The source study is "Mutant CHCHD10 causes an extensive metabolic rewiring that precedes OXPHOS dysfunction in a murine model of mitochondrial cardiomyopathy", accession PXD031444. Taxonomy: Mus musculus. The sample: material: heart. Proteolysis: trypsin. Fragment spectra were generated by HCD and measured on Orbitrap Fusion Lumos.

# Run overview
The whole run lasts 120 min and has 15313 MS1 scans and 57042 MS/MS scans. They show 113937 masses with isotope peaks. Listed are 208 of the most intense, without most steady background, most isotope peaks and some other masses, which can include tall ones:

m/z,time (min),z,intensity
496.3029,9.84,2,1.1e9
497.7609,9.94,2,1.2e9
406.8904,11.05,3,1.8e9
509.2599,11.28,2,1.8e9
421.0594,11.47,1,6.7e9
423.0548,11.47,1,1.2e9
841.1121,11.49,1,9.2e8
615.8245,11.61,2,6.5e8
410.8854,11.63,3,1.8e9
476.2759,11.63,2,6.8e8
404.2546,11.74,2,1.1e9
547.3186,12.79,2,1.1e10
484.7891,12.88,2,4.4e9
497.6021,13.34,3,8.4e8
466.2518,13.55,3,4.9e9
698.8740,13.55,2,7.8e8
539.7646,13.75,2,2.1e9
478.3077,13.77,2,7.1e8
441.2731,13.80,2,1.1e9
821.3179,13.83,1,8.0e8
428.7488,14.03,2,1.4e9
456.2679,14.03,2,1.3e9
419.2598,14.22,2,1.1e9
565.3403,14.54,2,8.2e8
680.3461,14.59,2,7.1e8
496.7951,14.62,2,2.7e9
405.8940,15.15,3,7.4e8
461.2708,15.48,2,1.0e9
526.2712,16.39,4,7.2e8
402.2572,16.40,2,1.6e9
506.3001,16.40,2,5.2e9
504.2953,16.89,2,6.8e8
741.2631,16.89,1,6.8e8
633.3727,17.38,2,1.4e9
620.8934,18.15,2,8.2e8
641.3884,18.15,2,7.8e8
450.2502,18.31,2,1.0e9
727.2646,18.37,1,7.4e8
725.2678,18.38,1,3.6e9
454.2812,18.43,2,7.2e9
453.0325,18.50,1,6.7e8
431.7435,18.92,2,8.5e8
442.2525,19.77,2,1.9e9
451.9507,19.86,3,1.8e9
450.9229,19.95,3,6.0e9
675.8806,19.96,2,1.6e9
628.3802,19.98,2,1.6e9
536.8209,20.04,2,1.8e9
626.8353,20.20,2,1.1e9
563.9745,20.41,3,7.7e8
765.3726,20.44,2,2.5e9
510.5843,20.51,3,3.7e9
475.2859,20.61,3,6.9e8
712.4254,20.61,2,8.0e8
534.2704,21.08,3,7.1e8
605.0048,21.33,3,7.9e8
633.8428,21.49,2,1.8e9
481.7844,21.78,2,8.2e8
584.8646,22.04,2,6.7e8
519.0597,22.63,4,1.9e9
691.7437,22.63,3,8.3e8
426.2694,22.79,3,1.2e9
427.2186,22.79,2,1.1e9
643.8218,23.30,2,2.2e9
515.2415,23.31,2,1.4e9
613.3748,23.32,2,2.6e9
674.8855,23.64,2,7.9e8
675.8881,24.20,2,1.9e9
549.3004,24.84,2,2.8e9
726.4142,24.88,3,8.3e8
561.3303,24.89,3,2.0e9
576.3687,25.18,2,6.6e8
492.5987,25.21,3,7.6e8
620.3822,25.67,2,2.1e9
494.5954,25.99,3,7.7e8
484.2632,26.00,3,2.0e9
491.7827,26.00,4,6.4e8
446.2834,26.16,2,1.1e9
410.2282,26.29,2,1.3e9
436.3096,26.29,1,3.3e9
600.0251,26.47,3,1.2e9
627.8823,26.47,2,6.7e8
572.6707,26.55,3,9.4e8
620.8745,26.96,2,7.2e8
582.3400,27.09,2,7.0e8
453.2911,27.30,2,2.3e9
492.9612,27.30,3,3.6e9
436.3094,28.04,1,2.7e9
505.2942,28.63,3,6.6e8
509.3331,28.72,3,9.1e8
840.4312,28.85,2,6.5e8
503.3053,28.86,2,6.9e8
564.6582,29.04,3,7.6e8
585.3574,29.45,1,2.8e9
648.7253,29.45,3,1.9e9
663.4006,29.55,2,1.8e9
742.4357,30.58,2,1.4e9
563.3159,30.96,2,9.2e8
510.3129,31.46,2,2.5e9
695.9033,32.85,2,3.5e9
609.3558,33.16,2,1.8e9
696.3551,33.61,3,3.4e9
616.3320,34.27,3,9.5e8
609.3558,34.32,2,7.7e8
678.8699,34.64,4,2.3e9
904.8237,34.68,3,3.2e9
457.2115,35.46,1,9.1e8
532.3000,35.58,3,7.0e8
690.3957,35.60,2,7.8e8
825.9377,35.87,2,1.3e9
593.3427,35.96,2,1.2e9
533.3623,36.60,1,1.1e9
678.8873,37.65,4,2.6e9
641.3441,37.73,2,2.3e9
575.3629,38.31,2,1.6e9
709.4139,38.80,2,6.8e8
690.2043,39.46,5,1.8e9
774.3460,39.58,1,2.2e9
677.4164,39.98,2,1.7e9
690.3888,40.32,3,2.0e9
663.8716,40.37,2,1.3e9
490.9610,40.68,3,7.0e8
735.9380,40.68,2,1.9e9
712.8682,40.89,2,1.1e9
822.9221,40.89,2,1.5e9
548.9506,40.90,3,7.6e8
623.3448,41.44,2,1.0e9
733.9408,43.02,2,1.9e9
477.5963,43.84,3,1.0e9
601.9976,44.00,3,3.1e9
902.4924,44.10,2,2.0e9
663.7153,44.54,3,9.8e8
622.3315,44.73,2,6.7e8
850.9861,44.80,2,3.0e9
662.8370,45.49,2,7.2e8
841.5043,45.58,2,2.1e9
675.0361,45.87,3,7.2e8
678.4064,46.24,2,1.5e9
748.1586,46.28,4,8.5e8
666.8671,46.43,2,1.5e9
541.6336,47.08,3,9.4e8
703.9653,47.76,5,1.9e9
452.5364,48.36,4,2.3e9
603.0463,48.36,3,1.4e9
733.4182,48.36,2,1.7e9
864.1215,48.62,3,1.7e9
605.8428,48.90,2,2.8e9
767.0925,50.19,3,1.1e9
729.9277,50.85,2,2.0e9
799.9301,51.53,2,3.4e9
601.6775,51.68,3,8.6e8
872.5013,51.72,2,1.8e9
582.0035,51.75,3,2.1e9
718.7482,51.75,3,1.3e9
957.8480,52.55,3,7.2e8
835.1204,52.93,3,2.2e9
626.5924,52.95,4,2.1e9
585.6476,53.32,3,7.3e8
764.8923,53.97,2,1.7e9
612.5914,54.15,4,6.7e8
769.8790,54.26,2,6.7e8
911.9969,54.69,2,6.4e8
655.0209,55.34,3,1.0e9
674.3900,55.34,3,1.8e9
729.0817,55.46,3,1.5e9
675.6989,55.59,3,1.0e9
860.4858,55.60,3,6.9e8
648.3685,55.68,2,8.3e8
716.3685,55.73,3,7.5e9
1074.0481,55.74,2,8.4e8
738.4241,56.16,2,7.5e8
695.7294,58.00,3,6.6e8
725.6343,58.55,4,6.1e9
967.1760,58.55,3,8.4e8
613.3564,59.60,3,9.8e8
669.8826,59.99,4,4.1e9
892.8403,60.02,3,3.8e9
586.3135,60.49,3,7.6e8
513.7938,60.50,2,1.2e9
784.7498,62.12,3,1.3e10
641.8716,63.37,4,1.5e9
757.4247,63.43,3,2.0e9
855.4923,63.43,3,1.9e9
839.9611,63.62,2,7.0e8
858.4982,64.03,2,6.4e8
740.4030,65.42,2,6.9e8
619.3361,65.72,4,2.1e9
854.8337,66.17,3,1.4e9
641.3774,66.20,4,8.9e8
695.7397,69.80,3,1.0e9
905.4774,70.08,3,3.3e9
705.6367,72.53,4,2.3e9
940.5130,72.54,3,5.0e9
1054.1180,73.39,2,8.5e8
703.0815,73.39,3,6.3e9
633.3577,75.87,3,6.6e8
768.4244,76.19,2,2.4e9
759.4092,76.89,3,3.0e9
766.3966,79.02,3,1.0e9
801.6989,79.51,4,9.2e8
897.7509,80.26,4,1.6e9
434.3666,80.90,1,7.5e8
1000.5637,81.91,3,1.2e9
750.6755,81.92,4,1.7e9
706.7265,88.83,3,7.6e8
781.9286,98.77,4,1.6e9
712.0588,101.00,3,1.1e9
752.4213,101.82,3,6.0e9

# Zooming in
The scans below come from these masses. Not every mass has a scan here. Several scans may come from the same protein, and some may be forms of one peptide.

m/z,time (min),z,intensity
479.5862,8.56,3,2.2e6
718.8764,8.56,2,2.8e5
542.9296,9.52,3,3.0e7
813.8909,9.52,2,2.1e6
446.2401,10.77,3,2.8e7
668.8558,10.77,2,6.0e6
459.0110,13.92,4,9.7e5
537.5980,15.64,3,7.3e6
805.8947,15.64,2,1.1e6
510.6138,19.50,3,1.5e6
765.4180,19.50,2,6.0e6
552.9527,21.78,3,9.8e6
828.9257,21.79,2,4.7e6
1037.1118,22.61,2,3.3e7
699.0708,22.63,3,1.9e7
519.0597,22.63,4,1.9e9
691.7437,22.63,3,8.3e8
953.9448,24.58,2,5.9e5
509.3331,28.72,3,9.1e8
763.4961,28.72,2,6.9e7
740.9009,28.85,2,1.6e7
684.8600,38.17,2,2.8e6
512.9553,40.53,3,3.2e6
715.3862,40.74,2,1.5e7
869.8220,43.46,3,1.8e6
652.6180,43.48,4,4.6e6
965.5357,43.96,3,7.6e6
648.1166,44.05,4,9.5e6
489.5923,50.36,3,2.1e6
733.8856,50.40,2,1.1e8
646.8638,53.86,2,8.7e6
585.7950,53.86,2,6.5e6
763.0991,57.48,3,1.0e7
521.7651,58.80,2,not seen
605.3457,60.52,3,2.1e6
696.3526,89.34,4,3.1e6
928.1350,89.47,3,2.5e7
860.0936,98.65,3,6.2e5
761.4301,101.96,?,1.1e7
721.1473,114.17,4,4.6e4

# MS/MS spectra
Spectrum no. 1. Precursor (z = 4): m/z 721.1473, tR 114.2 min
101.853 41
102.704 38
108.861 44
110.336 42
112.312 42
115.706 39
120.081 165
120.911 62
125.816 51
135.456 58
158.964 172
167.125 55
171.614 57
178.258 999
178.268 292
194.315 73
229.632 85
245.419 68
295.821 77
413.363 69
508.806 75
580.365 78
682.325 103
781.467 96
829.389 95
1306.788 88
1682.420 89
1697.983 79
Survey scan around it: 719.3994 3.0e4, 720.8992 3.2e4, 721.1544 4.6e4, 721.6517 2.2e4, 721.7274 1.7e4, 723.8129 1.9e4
Suggested sequence: unknown

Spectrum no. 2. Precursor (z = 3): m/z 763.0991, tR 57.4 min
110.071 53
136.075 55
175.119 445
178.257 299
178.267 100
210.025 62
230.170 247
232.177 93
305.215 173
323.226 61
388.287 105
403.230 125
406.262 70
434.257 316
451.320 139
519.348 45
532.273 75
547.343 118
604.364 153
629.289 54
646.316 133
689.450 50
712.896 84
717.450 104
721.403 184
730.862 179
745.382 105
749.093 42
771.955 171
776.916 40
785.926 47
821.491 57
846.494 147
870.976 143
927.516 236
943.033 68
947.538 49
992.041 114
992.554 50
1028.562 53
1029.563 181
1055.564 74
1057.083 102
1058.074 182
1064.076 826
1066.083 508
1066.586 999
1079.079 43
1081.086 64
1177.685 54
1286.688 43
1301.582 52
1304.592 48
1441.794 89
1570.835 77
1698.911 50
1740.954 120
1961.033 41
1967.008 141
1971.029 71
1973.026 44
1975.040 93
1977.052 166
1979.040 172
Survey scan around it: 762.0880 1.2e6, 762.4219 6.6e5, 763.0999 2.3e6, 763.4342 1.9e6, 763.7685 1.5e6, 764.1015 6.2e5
Suggested sequence: (+304.21)-ELGLETYK(+304.21)VNEVER (99%)
Fragment assignments: y1 at 175.119, y3 at 403.230, y4 at 532.273, y5 at 646.316, y6 at 745.382, y7 at 1177.685, y9 at 1441.794, y9 2+ at 721.403, y10 at 1570.835, y10 2+ at 785.926, y12 at 1740.954, y12 2+ at 870.976, y13 2+ at 927.516, b1 at 434.257, b2 at 547.343, b3 at 604.364, b4 at 717.450, b5 at 846.494, b6 at 947.538, b8 2+ at 771.955, b9 2+ at 821.491, b11 2+ at 943.033, b12 2+ at 992.554, b13 2+ at 1057.083, y5-NH3 at 629.289, y9-NH3 2+ at 712.896, y10-H2O 2+ at 776.916, a1 at 406.262, a2 at 519.348, a4 at 689.450, imm Y at 136.075, cleaved tag at 305.215

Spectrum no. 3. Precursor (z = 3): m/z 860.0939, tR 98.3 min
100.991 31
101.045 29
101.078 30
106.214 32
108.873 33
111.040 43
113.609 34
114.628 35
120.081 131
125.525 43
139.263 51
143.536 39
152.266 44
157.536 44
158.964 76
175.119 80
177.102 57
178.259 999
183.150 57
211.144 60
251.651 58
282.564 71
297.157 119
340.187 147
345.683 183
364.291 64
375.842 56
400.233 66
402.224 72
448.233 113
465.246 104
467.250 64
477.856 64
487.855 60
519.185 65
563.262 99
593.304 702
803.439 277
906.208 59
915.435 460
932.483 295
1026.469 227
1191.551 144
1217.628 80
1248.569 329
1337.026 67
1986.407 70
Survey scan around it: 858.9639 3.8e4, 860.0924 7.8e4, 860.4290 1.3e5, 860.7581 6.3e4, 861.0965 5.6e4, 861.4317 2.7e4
Suggested sequence: (+304.21)-C(+57.02)QPLELDGLGFEE(-18.01)LQDLC(+57.02)R (75%); or (+304.21)-C(+57.02)QPLELDGLGFEELQD(-18.01)LC(+57.02)R (5%)
Fragment assignments, assuming the first: y1 at 175.119, y3 at 448.233, y4 at 563.262, y7 at 915.435, y9 at 1191.551, y10 at 1248.569, b1 at 465.246, b2 at 593.304, b4 at 803.439, b5 at 932.483, y8-H2O at 1026.469, int PL-CO at 183.150, int PL at 211.144, int PLE at 340.187, imm F at 120.081

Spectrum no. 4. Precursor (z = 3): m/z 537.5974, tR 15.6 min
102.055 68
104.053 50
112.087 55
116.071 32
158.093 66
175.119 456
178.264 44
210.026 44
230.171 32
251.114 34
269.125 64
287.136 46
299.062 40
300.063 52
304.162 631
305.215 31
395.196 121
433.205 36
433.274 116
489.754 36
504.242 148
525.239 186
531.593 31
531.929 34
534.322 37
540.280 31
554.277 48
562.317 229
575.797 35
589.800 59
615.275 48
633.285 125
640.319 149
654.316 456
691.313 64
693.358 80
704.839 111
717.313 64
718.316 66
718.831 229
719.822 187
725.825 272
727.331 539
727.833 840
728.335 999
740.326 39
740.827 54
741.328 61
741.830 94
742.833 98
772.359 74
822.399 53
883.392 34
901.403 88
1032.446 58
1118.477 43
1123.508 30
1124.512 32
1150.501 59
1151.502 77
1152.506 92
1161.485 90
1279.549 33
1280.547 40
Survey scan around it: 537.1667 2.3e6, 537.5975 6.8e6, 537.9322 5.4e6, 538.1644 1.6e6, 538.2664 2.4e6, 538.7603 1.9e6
Suggested sequence: (+304.21)-QEMEREAEER (99%)
Fragment assignments: y1 at 175.119, y2 at 304.162, y3 at 433.205, y4 at 504.242, y5 at 633.285, y6 2+ at 395.196, y8 2+ at 525.239, b1 at 433.274, b2 at 562.317, b3 at 693.358, b4 at 822.399, b5 2+ at 489.754, b6 2+ at 554.277, b7 2+ at 589.800, b8 2+ at 654.316, b9 2+ at 718.831, y1-NH3 at 158.093, y2-NH3 at 287.136, y5-H2O at 615.275, y6-NH3 at 772.359, y7-NH3 at 901.403, y8-NH3 at 1032.446, y9-NH3 at 1161.485, a2 at 534.322, parent-H2O 3+ at 531.593, imm E at 102.055, imm M at 104.053, imm R-NH3 at 112.087, cleaved tag at 305.215, parent-H2O 3+ 13C at 531.929

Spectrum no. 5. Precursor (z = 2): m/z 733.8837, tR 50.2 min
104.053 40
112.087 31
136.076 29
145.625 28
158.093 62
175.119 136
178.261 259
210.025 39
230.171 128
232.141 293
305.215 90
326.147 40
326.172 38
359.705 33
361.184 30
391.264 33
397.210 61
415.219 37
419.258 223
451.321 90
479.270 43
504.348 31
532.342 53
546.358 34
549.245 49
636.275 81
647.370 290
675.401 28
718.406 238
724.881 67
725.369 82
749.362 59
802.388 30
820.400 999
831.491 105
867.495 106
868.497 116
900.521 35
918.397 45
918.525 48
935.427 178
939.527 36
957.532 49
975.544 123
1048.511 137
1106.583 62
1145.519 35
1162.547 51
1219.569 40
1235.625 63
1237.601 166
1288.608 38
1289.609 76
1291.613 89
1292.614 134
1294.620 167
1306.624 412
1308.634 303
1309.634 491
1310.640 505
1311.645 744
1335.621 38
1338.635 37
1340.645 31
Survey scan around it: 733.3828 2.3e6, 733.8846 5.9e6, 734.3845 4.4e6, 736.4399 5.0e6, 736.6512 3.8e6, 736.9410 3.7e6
Suggested sequence: (+304.21)-NIDALSGMEGR (99%)
Fragment assignments: y1 at 175.119, y2 at 232.141, y3 at 361.184, y5 at 549.245, y6 at 636.275, y7 at 749.362, y8 at 820.400, y9 at 935.427, y10 at 1048.511, b1 at 419.258, b2 at 532.342, b3 at 647.370, b4 at 718.406, b5 at 831.491, b6 at 918.525, b7 at 975.544, b8 at 1106.583, b9 at 1235.625, y1-NH3 at 158.093, y8-H2O at 802.388, y9-NH3 at 918.397, b7-H2O at 957.532, a1 at 391.264, a2 at 504.348, parent-H2O 2+ at 724.881, parent-NH3 2+ at 725.369, imm M at 104.053, imm R-NH3 at 112.087, cleaved tag at 305.215

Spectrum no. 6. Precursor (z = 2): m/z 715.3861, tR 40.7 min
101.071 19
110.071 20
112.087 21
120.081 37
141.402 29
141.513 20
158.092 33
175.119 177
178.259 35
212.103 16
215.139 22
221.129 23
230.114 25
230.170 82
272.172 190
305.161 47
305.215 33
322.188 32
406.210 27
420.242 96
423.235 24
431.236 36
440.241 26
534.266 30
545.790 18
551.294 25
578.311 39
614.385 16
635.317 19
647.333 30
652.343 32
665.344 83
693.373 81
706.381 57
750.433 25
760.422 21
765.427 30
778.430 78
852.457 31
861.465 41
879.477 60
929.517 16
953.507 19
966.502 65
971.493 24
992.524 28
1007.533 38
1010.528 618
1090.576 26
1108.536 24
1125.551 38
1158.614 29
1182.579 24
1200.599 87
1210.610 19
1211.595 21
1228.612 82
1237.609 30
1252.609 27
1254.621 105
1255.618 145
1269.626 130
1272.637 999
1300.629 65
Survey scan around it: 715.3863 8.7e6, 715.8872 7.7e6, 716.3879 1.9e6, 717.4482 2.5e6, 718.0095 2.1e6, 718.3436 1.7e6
Suggested sequence: (+304.21)-DGTSLTQTFR (99%)
Fragment assignments: y1 at 175.119, y2 at 322.188, y3 at 423.235, y4 at 551.294, y5 at 652.343, y6 at 765.427, y7 at 852.457, y8 at 953.507, y9 at 1010.528, b1 at 420.242, b3 at 578.311, b4 at 665.344, b5 at 778.430, b6 at 879.477, b7 at 1007.533, y1-NH3 at 158.092, y2-NH3 at 305.161, y3-NH3 at 406.210, y4-NH3 at 534.266, y5-NH3 at 635.317, y9-H2O at 992.524, b4-H2O at 647.333, b5-H2O at 760.422, b6-H2O at 861.465, b8-H2O at 1090.576, a5 at 750.433, parent-H2O 2+ at 706.381, int TQ-H2O at 212.103, int LT at 215.139, int TQ at 230.114, imm Q at 101.071, imm R-NH3 at 112.087, imm F at 120.081, cleaved tag at 305.215

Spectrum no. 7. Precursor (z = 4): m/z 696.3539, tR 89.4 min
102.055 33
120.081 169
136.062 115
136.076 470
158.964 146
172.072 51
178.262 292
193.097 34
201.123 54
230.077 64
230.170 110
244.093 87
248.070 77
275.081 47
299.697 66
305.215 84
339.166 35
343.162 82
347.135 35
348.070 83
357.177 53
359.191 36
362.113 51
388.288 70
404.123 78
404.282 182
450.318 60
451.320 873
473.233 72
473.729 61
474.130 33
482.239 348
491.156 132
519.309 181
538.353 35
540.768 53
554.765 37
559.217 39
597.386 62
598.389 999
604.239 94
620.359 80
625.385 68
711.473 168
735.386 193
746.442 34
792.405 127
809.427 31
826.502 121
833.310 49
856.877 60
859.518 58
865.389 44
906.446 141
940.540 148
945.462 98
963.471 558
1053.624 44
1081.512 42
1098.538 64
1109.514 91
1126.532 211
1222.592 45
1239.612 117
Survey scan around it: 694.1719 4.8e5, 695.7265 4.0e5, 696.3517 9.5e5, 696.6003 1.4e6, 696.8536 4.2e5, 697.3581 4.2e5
Suggested sequence: (+304.21)-VDTDGNGYISC(+57.02)NELNDLFK(+304.21) (99%)
Fragment assignments: y1 at 451.320, y2 at 598.389, y2 2+ at 299.697, y3 at 711.473, y4 at 826.502, y5 at 940.540, y6 at 1053.624, b1 at 404.282, b2 at 519.309, b3 at 620.359, b4 at 735.386, b5 at 792.405, b6 at 906.446, b7 at 963.471, b8 at 1126.532, b9 at 1239.612, b7-H2O at 945.462, b8-NH3 at 1109.514, b9-NH3 at 1222.592, a8 at 1098.538, int GN at 172.072, int IS at 201.123, int ND at 230.077, int NE at 244.093, int SC(+57.02) at 248.070, int C(+57.02)N at 275.081, int NEL-H2O at 339.166, int LND at 343.162, int NEL at 357.177, int SC(+57.02)N at 362.113, int C(+57.02)NE at 404.123, int SC(+57.02)NE at 491.156, imm E at 102.055, imm F at 120.081, imm Y at 136.076, cleaved tag at 305.215

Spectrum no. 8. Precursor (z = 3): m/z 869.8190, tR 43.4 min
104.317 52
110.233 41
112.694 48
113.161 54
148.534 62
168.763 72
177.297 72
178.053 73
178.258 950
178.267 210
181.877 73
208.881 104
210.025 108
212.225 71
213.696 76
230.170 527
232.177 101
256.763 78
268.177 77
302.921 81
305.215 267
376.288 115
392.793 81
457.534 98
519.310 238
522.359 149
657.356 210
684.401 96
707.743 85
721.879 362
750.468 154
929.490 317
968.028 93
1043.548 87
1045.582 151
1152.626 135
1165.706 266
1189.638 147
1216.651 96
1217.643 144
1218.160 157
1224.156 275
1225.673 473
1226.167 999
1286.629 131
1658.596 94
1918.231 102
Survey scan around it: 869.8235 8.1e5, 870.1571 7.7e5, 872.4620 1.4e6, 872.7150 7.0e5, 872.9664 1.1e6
Suggested sequence: (+304.21)-VDK(+304.21)VDEERYDVEAK(+304.21) (90%)
Fragment assignments: y2 at 522.359, y4 at 750.468, y8 2+ at 657.356, y9 2+ at 721.879, b2 at 519.310, b5 at 1165.706, b10 2+ at 929.490, b12 2+ at 1043.548, a1 at 376.288, cleaved tag at 305.215

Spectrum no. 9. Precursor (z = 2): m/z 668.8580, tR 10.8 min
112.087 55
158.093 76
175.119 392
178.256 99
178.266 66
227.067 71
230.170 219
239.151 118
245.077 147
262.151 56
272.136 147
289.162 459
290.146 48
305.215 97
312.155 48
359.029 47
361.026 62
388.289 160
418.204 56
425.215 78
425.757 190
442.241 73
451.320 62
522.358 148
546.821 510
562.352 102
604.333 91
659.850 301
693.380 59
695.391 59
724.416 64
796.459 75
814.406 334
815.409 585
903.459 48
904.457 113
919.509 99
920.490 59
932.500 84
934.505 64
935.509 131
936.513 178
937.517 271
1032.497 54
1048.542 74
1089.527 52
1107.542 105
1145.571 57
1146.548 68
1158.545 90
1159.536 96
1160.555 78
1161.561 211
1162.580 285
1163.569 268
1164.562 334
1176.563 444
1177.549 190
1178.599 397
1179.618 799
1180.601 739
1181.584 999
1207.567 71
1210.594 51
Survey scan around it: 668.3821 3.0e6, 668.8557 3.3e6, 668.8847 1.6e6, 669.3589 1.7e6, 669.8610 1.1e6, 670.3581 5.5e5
Suggested sequence: EDIEK(+304.21)ENR (99%)
Fragment assignments: y1 at 175.119, y2 at 289.162, y3 at 418.204, y4 2+ at 425.757, y6 2+ at 546.821, y7 2+ at 604.333, b2 at 245.077, b5 at 919.509, b6 at 1048.542, y1-NH3 at 158.093, y2-NH3 at 272.136, b2-H2O at 227.067, b7-NH3 at 1145.571, parent-H2O 2+ at 659.850, imm R-NH3 at 112.087, cleaved tag at 305.215

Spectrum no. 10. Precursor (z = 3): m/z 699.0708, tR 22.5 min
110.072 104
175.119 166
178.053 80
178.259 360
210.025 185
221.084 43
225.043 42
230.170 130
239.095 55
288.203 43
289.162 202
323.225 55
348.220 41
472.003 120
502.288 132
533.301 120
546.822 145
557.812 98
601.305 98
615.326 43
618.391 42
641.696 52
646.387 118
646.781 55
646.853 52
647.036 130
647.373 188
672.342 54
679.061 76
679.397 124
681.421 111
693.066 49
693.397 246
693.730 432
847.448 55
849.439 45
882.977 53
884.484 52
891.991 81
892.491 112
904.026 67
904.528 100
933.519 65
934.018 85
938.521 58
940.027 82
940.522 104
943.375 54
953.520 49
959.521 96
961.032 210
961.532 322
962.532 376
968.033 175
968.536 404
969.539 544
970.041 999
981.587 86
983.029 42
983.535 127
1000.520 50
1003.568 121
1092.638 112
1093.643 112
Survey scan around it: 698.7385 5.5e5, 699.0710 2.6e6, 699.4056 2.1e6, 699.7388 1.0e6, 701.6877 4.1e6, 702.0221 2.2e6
Relative to scan 9, this peptide measures about 758.49 Da heavier. Recurring here: scan 9's y1, y2 and y6 2+. Moved by the same mass: scan 9's b2 to 1003.568 (b3 here).
Suggested sequence: (+304.21)-K(+304.21)EDIEK(+304.21)ENR and a sodium ion in place of a proton (+21.982 Da), position not fixed by the fragments (90%)
Fragment assignments: y1 at 175.119, y2 at 289.162, y6 at 1092.638, y6 2+ at 546.822, y7 2+ at 615.326, b3 at 1003.568, b3 2+ at 502.288, b7 2+ at 904.026, y5-H2O at 961.532, y5-NH3 at 962.532, parent-H2O 3+ at 693.066, parent-NH3 3+ at 693.397, parent-NH3 3+ 13C at 693.730, b7 2+ 13C at 904.528, y6 13C at 1093.643

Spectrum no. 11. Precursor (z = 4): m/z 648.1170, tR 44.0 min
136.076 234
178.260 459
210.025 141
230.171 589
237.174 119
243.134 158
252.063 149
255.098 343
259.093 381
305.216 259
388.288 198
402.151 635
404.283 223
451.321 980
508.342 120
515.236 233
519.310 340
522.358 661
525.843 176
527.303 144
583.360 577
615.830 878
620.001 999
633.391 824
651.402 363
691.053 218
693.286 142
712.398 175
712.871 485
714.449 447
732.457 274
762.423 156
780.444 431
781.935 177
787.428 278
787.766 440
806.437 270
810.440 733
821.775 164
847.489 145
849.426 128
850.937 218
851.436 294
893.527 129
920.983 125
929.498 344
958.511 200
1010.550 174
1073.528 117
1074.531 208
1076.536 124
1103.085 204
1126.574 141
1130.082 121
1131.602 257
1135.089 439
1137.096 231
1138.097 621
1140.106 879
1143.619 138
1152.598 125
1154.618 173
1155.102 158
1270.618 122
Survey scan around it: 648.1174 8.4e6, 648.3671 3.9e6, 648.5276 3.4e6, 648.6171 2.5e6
Relative to scan 8, this peptide measures about 18.00 Da lighter. Recurring here: scan 8's b2, b10 2+ and y2. Shifted by that mass, divided by the ion's charge: that scan's y4 to 732.457, y9 2+ to 712.871.
Suggested sequence: (+304.21)-VDK(+304.21)VDEERYDVE(-18.01)AK(+304.21) (75%)
Fragment assignments: y1 at 451.321, y2 at 522.358, y3 at 633.391, y4 at 732.457, y5 at 847.489, y6 at 1010.550, y9 2+ at 712.871, y12 3+ at 691.053, b1 at 404.283, b2 at 519.310, b4 2+ at 525.843, b5 2+ at 583.360, b7 2+ at 712.398, b8 3+ at 527.303, b10 2+ at 929.498, b10 3+ at 620.001, y4-H2O at 714.449, b8-NH3 2+ at 781.935, b10-NH3 2+ at 920.983, imm Y at 136.076, cleaved tag at 305.216

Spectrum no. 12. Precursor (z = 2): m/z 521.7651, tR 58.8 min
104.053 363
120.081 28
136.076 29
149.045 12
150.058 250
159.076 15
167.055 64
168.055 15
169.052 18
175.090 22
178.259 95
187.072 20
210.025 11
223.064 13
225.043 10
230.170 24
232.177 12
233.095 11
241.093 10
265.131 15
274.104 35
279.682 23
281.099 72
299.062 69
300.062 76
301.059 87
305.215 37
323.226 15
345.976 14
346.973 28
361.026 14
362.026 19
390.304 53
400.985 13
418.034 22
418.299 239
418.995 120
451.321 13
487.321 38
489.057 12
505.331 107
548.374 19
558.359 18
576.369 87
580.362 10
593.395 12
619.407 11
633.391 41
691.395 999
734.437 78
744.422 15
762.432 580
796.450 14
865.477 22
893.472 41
Suggested sequence: (+304.21)-ISADAMM (99%)
Fragment assignments: y1 at 150.058, y2 at 281.099, b1 at 418.299, b2 at 505.331, b3 at 576.369, b4 at 691.395, b5 at 762.432, b6 at 893.472, b2-H2O at 487.321, b3-H2O at 558.359, b5-H2O at 744.422, a1 at 390.304, a3 at 548.374, a5 at 734.437, a6 at 865.477, int SA at 159.076, int AD at 187.072, int SAD at 274.104, imm M at 104.053, cleaved tag at 305.215

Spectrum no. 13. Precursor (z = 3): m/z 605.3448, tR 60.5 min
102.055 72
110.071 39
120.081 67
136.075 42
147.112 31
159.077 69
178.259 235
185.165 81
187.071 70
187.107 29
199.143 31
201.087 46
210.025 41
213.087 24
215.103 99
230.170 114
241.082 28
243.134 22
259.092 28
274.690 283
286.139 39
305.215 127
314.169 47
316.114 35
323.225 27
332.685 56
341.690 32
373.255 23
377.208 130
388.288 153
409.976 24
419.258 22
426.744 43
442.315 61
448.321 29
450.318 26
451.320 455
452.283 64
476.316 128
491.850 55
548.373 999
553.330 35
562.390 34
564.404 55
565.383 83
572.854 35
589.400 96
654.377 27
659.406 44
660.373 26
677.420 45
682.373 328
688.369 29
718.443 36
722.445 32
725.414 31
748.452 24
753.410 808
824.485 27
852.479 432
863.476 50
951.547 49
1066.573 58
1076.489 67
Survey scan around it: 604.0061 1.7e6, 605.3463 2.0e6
Suggested sequence: (+304.21)-FTEAVVDAEPK(+304.21) (99%)
Fragment assignments: y1 at 451.320, y2 at 548.373, y2 2+ at 274.690, y3 at 677.420, y4 at 748.452, y5 at 863.476, b1 at 452.283, b2 at 553.330, b3 at 682.373, b4 at 753.410, b5 at 852.479, b6 at 951.547, b7 at 1066.573, y3-H2O at 659.406, a3 at 654.377, a4 at 725.414, a5 at 824.485, int DA-CO at 159.077, int DA at 187.071, int VD-CO at 187.107, int VV at 199.143, int EA at 201.087, int VD at 215.103, int VDA at 286.139, int VVD at 314.169, int DAE at 316.114, imm E at 102.055, imm F at 120.081, cleaved tag at 305.215

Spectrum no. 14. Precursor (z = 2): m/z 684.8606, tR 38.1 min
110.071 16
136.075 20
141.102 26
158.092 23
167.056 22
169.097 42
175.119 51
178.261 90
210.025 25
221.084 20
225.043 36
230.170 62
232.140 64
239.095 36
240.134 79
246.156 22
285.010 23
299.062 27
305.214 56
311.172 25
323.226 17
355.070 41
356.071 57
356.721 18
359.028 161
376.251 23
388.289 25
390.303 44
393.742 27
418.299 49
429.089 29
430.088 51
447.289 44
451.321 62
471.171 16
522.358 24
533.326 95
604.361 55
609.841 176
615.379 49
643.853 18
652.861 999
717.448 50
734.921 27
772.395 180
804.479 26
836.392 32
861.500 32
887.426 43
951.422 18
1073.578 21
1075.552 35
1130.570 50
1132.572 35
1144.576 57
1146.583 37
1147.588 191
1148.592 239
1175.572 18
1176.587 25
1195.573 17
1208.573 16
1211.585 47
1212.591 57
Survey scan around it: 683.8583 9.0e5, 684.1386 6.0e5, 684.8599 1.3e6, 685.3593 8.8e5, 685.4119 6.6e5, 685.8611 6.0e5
Suggested sequence: (+304.21)-IDALSGM(+15.99)EGR (90%)
Fragment assignments: y1 at 175.119, y2 at 232.140, y8 at 836.392, y9 at 951.422, b1 at 418.299, b2 at 533.326, b3 at 604.361, b4 at 717.448, b5 at 804.479, b6 at 861.500, y1-NH3 at 158.092, y8-CH4SO at 772.395, y9-CH4SO at 887.426, b8-CH4SO at 1073.578, b9-H2O at 1176.587, a1 at 390.303, parent-CH4SO 2+ at 652.861, cleaved tag at 305.214

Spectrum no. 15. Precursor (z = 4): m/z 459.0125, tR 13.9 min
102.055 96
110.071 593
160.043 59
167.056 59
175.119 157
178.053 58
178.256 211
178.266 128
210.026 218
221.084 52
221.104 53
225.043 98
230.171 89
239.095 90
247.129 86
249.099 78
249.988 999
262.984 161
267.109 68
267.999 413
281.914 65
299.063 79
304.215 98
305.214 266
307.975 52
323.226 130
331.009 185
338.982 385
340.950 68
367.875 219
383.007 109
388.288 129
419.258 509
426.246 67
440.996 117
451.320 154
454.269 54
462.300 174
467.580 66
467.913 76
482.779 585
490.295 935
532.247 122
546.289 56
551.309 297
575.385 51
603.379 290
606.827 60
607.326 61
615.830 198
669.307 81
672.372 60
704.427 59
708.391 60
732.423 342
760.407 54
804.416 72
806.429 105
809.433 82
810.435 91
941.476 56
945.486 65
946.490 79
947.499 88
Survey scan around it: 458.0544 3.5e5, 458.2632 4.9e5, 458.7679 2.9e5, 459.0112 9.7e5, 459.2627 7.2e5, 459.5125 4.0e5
Suggested sequence: (+304.21)-NALEHGGQDRK(+304.21) (99%)
Fragment assignments: y1 at 451.320, y2 2+ at 304.215, y5 2+ at 454.269, y6 2+ at 482.779, y7 2+ at 551.309, y7 3+ at 367.875, y8 2+ at 615.830, y9 2+ at 672.372, b1 at 419.258, b2 at 490.295, b3 at 603.379, b4 at 732.423, y8-H2O 2+ at 606.827, a2 at 462.300, a3 at 575.385, a4 at 704.427, int EH-H2O at 249.099, int EH at 267.109, imm E at 102.055, imm H at 110.071, cleaved tag at 305.214, y8-H2O 2+ 13C at 607.326

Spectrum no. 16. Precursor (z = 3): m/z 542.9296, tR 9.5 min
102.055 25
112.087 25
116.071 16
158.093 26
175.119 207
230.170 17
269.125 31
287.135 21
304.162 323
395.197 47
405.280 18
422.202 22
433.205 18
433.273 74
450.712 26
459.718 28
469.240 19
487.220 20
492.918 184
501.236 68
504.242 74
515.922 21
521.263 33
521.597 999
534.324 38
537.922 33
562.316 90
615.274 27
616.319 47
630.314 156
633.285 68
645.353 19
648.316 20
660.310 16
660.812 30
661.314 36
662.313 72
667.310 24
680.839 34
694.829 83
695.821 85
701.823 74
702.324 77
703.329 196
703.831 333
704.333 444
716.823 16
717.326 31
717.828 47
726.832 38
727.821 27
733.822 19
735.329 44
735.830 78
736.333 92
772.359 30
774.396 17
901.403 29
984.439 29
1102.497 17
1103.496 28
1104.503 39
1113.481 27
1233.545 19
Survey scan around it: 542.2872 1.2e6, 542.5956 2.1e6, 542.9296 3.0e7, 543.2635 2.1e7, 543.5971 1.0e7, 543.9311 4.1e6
Relative to scan 4, the neutral mass is about 16.00 Da heavier. Shared peaks include that scan's b1, b2, y1, y2, y3, y4, y5 and y6 2+. Moved by the same mass, divided by the ion's charge: that scan's b8 2+ to 662.313, b9 2+ to 726.832.
Suggested sequence: (+304.21)-QEM(+15.99)EREAEER (99%)
Fragment assignments: y1 at 175.119, y2 at 304.162, y3 at 433.205, y4 at 504.242, y5 at 633.285, y6 2+ at 395.197, y7 2+ at 459.718, b1 at 433.273, b2 at 562.316, b8 2+ at 662.313, b9 2+ at 726.832, y1-NH3 at 158.093, y2-NH3 at 287.135, y4-NH3 at 487.220, y5-H2O at 615.274, y6-NH3 at 772.359, y7-NH3 at 901.403, y7-H2O 2+ at 450.712, b3-CH4SO at 645.353, b4-CH4SO at 774.396, b9-H2O 2+ at 717.828, a1 at 405.280, a2 at 534.324, parent-CH4SO 3+ at 521.597, imm E at 102.055, imm R-NH3 at 112.087

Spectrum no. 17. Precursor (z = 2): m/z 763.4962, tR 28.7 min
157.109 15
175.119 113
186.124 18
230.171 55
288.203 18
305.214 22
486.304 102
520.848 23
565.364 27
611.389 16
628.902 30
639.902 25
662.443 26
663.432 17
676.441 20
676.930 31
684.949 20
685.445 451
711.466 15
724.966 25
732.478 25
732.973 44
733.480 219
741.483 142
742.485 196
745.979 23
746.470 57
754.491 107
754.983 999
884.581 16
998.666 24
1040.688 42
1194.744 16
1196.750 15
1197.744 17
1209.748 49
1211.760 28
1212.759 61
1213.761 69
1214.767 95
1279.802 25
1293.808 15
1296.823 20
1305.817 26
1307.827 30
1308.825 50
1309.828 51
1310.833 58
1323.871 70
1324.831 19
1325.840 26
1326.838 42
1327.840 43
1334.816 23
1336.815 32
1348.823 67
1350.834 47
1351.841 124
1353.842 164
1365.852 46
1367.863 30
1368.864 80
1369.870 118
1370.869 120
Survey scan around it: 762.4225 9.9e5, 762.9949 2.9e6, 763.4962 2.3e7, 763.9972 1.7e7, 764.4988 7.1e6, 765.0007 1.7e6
Suggested sequence: (+304.21)-FK(+304.21)RPTLR (85%)
Fragment assignments: y1 at 175.119, y2 at 288.203, y4 at 486.304, b2 at 884.581, b3 at 1040.688, b6 2+ at 676.441, y1-H2O at 157.109, b5-NH3 2+ at 611.389, parent-H2O 2+ at 754.491, parent-NH3 2+ at 754.983, cleaved tag at 305.214

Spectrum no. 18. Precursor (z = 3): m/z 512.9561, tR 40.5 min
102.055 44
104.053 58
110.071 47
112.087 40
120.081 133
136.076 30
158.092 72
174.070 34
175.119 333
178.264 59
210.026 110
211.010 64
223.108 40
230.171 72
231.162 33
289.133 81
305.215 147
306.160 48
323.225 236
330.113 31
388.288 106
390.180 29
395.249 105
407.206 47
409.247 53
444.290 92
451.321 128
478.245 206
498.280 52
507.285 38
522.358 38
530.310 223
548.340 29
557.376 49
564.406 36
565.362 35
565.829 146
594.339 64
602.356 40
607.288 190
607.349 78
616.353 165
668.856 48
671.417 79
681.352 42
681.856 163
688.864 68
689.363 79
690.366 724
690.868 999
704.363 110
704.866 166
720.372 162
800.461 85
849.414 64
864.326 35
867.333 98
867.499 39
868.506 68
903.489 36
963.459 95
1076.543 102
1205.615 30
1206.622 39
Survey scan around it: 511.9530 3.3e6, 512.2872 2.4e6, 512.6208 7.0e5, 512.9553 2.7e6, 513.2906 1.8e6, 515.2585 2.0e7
Suggested sequence: (+304.21)-RLNEIEATMR (99%)
Fragment assignments: y1 at 175.119, y2 at 306.160, y3 at 407.206, y4 at 478.245, y5 at 607.288, y6 at 720.372, y7 at 849.414, y8 at 963.459, y9 at 1076.543, b1 2+ at 231.162, b4 2+ at 409.247, b6 2+ at 530.310, b7 2+ at 565.829, b8 2+ at 616.353, y1-NH3 at 158.092, y2-NH3 at 289.133, y3-NH3 at 390.180, b2-NH3 at 557.376, b3-NH3 at 671.417, b4-NH3 at 800.461, b8-H2O 2+ at 607.349, parent-NH3 3+ at 507.285, imm E at 102.055, imm M at 104.053, imm R-NH3 at 112.087, cleaved tag at 305.215

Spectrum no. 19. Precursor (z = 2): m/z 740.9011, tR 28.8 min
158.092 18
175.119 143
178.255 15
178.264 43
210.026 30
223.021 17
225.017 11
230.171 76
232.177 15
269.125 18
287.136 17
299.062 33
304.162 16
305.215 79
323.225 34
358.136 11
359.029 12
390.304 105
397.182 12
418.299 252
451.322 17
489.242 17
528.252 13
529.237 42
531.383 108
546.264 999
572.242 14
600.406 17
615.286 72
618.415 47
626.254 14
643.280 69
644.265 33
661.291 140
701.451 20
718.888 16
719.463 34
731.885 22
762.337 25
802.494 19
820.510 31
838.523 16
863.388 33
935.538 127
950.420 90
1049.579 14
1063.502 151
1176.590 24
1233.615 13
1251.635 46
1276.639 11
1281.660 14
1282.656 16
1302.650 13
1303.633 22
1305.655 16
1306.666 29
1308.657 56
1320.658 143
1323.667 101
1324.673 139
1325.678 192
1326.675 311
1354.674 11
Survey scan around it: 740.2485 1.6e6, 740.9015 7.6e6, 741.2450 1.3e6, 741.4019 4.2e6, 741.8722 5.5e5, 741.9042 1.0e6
Suggested sequence: (+304.21)-IISTTN(+0.98)GGQER (99%)
Fragment assignments: y1 at 175.119, y2 at 304.162, y4 at 489.242, y5 at 546.264, y6 at 661.291, y7 at 762.337, y8 at 863.388, y9 at 950.420, y10 at 1063.502, b1 at 418.299, b2 at 531.383, b3 at 618.415, b4 at 719.463, b5 at 820.510, b6 at 935.538, b8 at 1049.579, y1-NH3 at 158.092, y2-NH3 at 287.136, y5-H2O at 528.252, y5-NH3 at 529.237, y6-H2O at 643.280, y6-NH3 at 644.265, b3-H2O at 600.406, b4-H2O at 701.451, b5-H2O at 802.494, a1 at 390.304, int N(+0.98)GGQ at 358.136, cleaved tag at 305.215

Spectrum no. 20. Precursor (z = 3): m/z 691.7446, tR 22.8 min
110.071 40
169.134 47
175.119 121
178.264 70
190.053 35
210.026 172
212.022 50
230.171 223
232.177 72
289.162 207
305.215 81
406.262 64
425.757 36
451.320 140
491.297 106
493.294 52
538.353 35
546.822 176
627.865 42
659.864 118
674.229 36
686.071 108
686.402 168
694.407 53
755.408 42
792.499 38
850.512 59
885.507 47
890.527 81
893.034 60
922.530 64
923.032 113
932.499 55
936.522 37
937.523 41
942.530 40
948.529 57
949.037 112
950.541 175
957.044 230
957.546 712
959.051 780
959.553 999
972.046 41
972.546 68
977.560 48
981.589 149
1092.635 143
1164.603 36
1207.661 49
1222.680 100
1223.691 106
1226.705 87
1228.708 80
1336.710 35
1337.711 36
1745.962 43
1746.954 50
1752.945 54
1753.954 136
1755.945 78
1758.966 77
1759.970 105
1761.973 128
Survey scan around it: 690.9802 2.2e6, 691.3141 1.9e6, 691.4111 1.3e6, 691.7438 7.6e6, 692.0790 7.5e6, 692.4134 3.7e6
Compared with scan 10, the neutral mass is about 21.98 Da lighter. Shared peaks include that scan's y1, y2, y6 and y6 2+. Shifted by that mass, divided by the ion's charge: scan 10's b3 to 981.589, b3 2+ to 491.297, b7 2+ to 893.034.
Suggested sequence: (+304.21)-K(+304.21)EDIEK(+304.21)ENR (99%)
Fragment assignments: y1 at 175.119, y2 at 289.162, y4 at 850.512, y4 2+ at 425.757, y6 at 1092.635, y6 2+ at 546.822, y7 at 1207.661, y8 at 1336.710, b3 at 981.589, b3 2+ at 491.297, b7 2+ at 893.034, parent-NH3 3+ at 686.071, cleaved tag at 305.215, parent-NH3 3+ 13C at 686.402, y8 13C at 1337.711

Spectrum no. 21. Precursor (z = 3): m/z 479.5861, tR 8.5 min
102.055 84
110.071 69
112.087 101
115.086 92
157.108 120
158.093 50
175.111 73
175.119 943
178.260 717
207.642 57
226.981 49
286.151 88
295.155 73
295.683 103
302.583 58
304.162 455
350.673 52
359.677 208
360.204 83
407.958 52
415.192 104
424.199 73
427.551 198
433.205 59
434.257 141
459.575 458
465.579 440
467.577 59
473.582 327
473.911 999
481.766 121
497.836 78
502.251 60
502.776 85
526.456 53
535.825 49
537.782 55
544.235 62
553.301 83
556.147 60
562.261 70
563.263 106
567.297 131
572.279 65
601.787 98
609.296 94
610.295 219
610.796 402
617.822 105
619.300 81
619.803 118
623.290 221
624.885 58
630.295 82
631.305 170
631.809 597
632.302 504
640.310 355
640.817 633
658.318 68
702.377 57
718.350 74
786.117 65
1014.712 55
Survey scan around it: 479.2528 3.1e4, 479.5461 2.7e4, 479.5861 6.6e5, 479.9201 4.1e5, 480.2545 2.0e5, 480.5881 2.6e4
Suggested sequence: (+304.21)-EREEREER (85%); or (+304.21)-EEREREER (15%)
Fragment assignments, assuming the first: y1 at 175.119, y2 at 304.162, y3 at 433.205, y4 2+ at 295.155, y5 at 718.350, y5 2+ at 359.677, y6 2+ at 424.199, y7 2+ at 502.251, b1 at 434.257, b2 2+ at 295.683, b3 2+ at 360.204, b5 2+ at 502.776, b6 2+ at 567.297, y1-H2O at 157.108, y1-NH3 at 158.093, y2-H2O at 286.151, y3-H2O at 415.192, y4-NH3 at 572.279, y5-H2O 2+ at 350.673, b3-NH3 at 702.377, parent-H2O 3+ at 473.582, parent-NH3 3+ at 473.911, int EERE at 544.235, imm E at 102.055, imm R-NH3 at 112.087

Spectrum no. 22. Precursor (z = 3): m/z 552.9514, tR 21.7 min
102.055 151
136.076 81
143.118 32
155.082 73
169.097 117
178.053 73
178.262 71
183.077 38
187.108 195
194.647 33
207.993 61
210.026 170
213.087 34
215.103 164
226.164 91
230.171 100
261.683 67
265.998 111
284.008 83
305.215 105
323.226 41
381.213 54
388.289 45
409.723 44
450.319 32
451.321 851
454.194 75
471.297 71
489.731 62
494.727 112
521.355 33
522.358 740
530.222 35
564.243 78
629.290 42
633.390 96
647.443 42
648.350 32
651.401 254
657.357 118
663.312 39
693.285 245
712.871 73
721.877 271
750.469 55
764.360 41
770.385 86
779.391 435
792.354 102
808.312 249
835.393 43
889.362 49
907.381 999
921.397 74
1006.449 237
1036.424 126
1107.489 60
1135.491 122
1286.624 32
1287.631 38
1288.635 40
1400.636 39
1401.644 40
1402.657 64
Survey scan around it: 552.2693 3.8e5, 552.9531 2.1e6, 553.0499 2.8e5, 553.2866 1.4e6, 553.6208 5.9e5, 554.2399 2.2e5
Compared with scan 8, the neutral mass is about 950.60 Da lighter. The peaks in common include that scan's y2, y4, y8 2+ and y9 2+. Shifted by that mass, divided by the ion's charge: that scan's b5 to 215.103 (b2 here), b10 2+ to 454.194 (b7 2+ here).
Suggested sequence: VDEERYDVEAK(+304.21) (99%)
Fragment assignments: y1 at 451.321, y1 2+ at 226.164, y2 at 522.358, y2 2+ at 261.683, y3 at 651.401, y4 at 750.469, y8 2+ at 657.357, y9 2+ at 721.877, y10 2+ at 779.391, b2 at 215.103, b5 at 629.290, b6 at 792.354, b7 at 907.381, b7 2+ at 454.194, b8 at 1006.449, b9 at 1135.491, y3-H2O at 633.390, y8-H2O 2+ at 648.350, y9-H2O 2+ at 712.871, y10-H2O 2+ at 770.385, b7-H2O at 889.362, b8-H2O 2+ at 494.727, a2 at 187.108, a6 at 764.360, int DEER at 530.222, int ERYD at 564.243, imm E at 102.055, imm Y at 136.076, cleaved tag at 305.215

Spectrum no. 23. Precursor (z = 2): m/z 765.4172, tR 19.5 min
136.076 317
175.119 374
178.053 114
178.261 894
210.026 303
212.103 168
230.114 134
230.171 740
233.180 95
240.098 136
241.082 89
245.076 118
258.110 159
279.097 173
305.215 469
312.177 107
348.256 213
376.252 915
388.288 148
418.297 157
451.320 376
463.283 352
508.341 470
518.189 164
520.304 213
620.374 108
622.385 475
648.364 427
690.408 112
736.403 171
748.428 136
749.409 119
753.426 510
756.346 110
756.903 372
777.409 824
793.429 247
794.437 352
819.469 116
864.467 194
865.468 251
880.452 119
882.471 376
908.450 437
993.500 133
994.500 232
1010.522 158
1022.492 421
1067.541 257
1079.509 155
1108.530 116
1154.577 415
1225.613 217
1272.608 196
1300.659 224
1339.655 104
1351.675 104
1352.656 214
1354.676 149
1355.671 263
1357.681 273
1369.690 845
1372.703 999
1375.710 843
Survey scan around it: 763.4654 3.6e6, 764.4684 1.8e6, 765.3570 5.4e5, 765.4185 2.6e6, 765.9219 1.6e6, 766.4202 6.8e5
Suggested sequence: (+304.21)-ASGQEMNGK(+304.21) (99%)
Fragment assignments: y1 at 451.320, y2 at 508.341, y3 at 622.385, y4 at 753.426, y5 at 882.471, y6 at 1010.522, y7 at 1067.541, y8 at 1154.577, b1 at 376.252, b2 at 463.283, b3 at 520.304, b4 at 648.364, b5 at 777.409, b6 at 908.450, b7 at 1022.492, b8 at 1079.509, y4-NH3 at 736.403, y5-H2O at 864.467, y6-NH3 at 993.500, a1 at 348.256, a5 at 749.409, a6 at 880.452, a7 at 994.500, parent-NH3 2+ at 756.903, int QE-CO at 230.114, int QE-H2O at 240.098, int QE at 258.110, cleaved tag at 305.215

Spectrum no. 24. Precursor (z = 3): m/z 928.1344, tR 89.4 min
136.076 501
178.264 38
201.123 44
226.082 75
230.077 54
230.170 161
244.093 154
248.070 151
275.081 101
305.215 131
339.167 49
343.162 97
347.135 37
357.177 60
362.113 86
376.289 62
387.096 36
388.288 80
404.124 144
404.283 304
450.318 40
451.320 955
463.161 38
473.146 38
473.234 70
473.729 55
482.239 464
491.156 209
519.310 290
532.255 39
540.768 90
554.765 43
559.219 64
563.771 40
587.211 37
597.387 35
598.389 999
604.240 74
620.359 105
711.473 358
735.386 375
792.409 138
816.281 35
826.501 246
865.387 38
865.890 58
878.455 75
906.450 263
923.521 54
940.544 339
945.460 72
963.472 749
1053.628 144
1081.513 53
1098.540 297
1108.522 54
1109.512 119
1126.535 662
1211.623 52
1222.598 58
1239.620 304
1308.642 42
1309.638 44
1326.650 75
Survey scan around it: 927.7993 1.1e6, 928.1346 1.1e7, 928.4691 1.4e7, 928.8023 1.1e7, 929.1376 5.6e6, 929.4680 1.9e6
Same neutral mass as scan 7, at another charge and at about the same time. Recurring here: scan 7's b8, b9, y1, y2, y3, y4, y5 and y6.
Suggested sequence: (+304.21)-VDTDGNGYISC(+57.02)NELNDLFK(+304.21) (99%)
Fragment assignments: y1 at 451.320, y2 at 598.389, y3 at 711.473, y4 at 826.501, y5 at 940.544, y6 at 1053.628, b1 at 404.283, b2 at 519.310, b3 at 620.359, b4 at 735.386, b5 at 792.409, b6 at 906.450, b7 at 963.472, b8 at 1126.535, b9 at 1239.620, b10 at 1326.650, y5-NH3 at 923.521, b7-H2O at 945.460, b8-H2O at 1108.522, b8-NH3 at 1109.512, b9-NH3 at 1222.598, b10-H2O at 1308.642, a1 at 376.289, a6 at 878.455, a8 at 1098.540, a9 at 1211.623, int IS at 201.123, int NE-H2O at 226.082, int ND at 230.077, int NE at 244.093, int SC(+57.02) at 248.070, int C(+57.02)N at 275.081, int NEL-H2O at 339.167, int LND at 343.162, int NEL at 357.177, int SC(+57.02)N at 362.113, int C(+57.02)NE at 404.124, int SC(+57.02)NE at 491.156, imm Y at 136.076, cleaved tag at 305.215, b10-H2O 13C at 1309.638

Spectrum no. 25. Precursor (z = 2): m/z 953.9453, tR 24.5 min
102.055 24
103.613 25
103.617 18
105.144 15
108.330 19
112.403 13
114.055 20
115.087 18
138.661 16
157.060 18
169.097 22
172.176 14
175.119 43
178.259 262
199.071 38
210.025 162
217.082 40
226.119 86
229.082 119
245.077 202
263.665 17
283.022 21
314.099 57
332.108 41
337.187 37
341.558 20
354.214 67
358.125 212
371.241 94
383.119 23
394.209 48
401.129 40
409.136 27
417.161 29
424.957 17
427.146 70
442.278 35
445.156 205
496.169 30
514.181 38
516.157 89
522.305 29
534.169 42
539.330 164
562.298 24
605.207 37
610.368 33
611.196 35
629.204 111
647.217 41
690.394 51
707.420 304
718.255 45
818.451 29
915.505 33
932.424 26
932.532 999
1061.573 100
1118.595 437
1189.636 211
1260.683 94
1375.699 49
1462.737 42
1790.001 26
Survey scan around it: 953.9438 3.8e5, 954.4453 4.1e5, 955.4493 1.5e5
Suggested sequence: (+42.01)-ADESSDAAGEPQPAPAPVR (99%)
Fragment assignments: y1 at 175.119, y3 at 371.241, y4 at 442.278, y5 at 539.330, y6 at 610.368, y7 at 707.420, y9 at 932.532, y10 at 1061.573, y11 at 1118.595, y12 at 1189.636, y13 at 1260.683, y14 at 1375.699, y15 at 1462.737, b1 at 114.055, b2 at 229.082, b3 at 358.125, b4 at 445.156, b6 at 647.217, b7 at 718.255, y3-NH3 at 354.214, y5-NH3 at 522.305, y7-NH3 at 690.394, y8-NH3 at 818.451, y9-NH3 at 915.505, b4-H2O at 427.146, b5-H2O at 514.181, b6-H2O at 629.204, a4 at 417.161, int PA at 169.097, int ES-H2O at 199.071, int ES at 217.082, int PQ at 226.119, int DE at 245.077, int DES-H2O at 314.099, int DES at 332.108, int PAPA at 337.187, int PQPA at 394.209, int PQPAPA at 562.298, imm E at 102.055

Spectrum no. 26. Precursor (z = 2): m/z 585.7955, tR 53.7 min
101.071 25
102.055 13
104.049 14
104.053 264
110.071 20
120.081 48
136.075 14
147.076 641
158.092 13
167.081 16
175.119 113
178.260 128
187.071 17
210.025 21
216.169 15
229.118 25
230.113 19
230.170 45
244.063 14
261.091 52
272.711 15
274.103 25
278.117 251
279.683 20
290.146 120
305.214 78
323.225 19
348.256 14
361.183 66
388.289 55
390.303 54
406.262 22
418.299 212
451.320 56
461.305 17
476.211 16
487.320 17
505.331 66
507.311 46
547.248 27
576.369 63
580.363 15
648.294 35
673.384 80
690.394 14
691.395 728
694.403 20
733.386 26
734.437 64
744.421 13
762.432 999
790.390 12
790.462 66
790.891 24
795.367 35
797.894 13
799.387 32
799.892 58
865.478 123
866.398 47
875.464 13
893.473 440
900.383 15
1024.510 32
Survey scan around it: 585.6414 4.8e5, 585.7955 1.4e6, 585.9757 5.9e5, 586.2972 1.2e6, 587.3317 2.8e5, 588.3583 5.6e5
Compared with scan 12, this peptide measures about 128.06 Da heavier. Recurring here: that scan's b1, b2, b3, b4, b5 and b6. Moved by the same mass: scan 12's y1 to 278.117 (y2 here).
Suggested sequence: (+304.21)-ISADAMMQ (99%)
Fragment assignments: y1 at 147.076, y2 at 278.117, b1 at 418.299, b2 at 505.331, b3 at 576.369, b4 at 691.395, b5 at 762.432, b6 at 893.473, b7 at 1024.510, y2-NH3 at 261.091, b2-H2O at 487.320, b4-H2O at 673.384, b5-H2O at 744.421, b6-H2O at 875.464, a1 at 390.303, a5 at 734.437, a6 at 865.478, int AD at 187.071, int SAD at 274.103, imm Q at 101.071, imm M at 104.053, cleaved tag at 305.214

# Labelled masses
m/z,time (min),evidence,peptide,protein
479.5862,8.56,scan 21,(+304.21)-EREEREER,Ubxn1
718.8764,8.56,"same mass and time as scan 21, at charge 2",(+304.21)-EREEREER,Ubxn1
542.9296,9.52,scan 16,(+304.21)-QEM(+15.99)EREAEER,Tnni3
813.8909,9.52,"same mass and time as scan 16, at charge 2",(+304.21)-QEM(+15.99)EREAEER,Tnni3
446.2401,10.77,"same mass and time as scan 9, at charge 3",EDIEK(+304.21)ENR,Tnni3
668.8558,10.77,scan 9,EDIEK(+304.21)ENR,Tnni3
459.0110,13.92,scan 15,(+304.21)-NALEHGGQDRK(+304.21),Ppp6r2
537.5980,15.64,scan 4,(+304.21)-QEMEREAEER,Tnni3
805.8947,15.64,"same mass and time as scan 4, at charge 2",(+304.21)-QEMEREAEER,Tnni3
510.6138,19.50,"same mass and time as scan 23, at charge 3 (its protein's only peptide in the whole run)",(+304.21)-ASGQEMNGK(+304.21),Tppp3 (rests on one peptide)
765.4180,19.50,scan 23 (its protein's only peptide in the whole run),(+304.21)-ASGQEMNGK(+304.21),Tppp3 (rests on one peptide)
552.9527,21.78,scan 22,VDEERYDVEAK(+304.21),Tnni3
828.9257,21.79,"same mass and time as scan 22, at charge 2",VDEERYDVEAK(+304.21),Tnni3
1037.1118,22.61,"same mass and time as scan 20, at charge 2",(+304.21)-K(+304.21)EDIEK(+304.21)ENR,Tnni3
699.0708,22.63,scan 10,"(+304.21)-K(+304.21)EDIEK(+304.21)ENR, carrying a sodium ion in place of a proton (+21.982 Da) at an undetermined site",Tnni3
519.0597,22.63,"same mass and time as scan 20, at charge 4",(+304.21)-K(+304.21)EDIEK(+304.21)ENR,Tnni3
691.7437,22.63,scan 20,(+304.21)-K(+304.21)EDIEK(+304.21)ENR,Tnni3
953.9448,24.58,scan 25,(+42.01)-ADESSDAAGEPQPAPAPVR,Tnni3
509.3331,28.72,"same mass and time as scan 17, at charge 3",(+304.21)-FK(+304.21)RPTLR,Tnni3
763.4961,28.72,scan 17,(+304.21)-FK(+304.21)RPTLR,Tnni3
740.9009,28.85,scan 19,(+304.21)-IISTTN(+0.98)GGQER,Maob
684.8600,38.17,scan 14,(+304.21)-IDALSGM(+15.99)EGR,Tnni3
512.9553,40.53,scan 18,(+304.21)-RLNEIEATMR,Mical1
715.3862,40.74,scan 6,(+304.21)-DGTSLTQTFR,Ubxn1
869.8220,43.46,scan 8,(+304.21)-VDK(+304.21)VDEERYDVEAK(+304.21),Tnni3
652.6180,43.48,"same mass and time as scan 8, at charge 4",(+304.21)-VDK(+304.21)VDEERYDVEAK(+304.21),Tnni3
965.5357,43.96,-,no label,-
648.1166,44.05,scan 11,(+304.21)-VDK(+304.21)VDEERYDVE(-18.01)AK(+304.21) (uncertain),"Tnni3, if the peptide is right"
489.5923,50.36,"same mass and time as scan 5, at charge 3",(+304.21)-NIDALSGMEGR,Tnni3
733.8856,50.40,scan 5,(+304.21)-NIDALSGMEGR,Tnni3
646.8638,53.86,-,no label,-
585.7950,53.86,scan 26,(+304.21)-ISADAMMQ,Tnni3
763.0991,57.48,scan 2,(+304.21)-ELGLETYK(+304.21)VNEVER,Maob
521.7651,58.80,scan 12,(+304.21)-ISADAMM,Tnni3
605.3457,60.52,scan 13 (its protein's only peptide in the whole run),(+304.21)-FTEAVVDAEPK(+304.21),Abi3bp (rests on one peptide)
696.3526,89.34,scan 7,(+304.21)-VDTDGNGYISC(+57.02)NELNDLFK(+304.21),Lcp1
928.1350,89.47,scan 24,(+304.21)-VDTDGNGYISC(+57.02)NELNDLFK(+304.21),Lcp1
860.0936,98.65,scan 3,(+304.21)-C(+57.02)QPLELDGLGFEE(-18.01)LQDLC(+57.02)R (site uncertain),Tnni3
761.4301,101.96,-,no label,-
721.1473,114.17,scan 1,no label,-

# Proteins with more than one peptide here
- Scans 2 and 19: 2 peptides of Amine oxidase [flavin-containing] B (Maob, Q8BW75). These scans cover residues 74-87 and 198-208 of its 520 residues.
- Scans 3, 4, 5, 8, 9, 10, 12, 14, 16, 17, 20, 22, 25 and 26: 12 peptides of Troponin I, cardiac muscle (Tnni3, P48787). These scans cover residues 2-20, 60-69, 81-99, 105-118, 140-146, 150-157, 179-187 and 195-205 of its 211 residues. Scan 11 may belong here too.
- Scans 6 and 21: 2 peptides of UBX domain-containing protein 1 (Ubxn1, Q922Y1). These scans cover residues 108-115 and 222-231 of its 297 residues.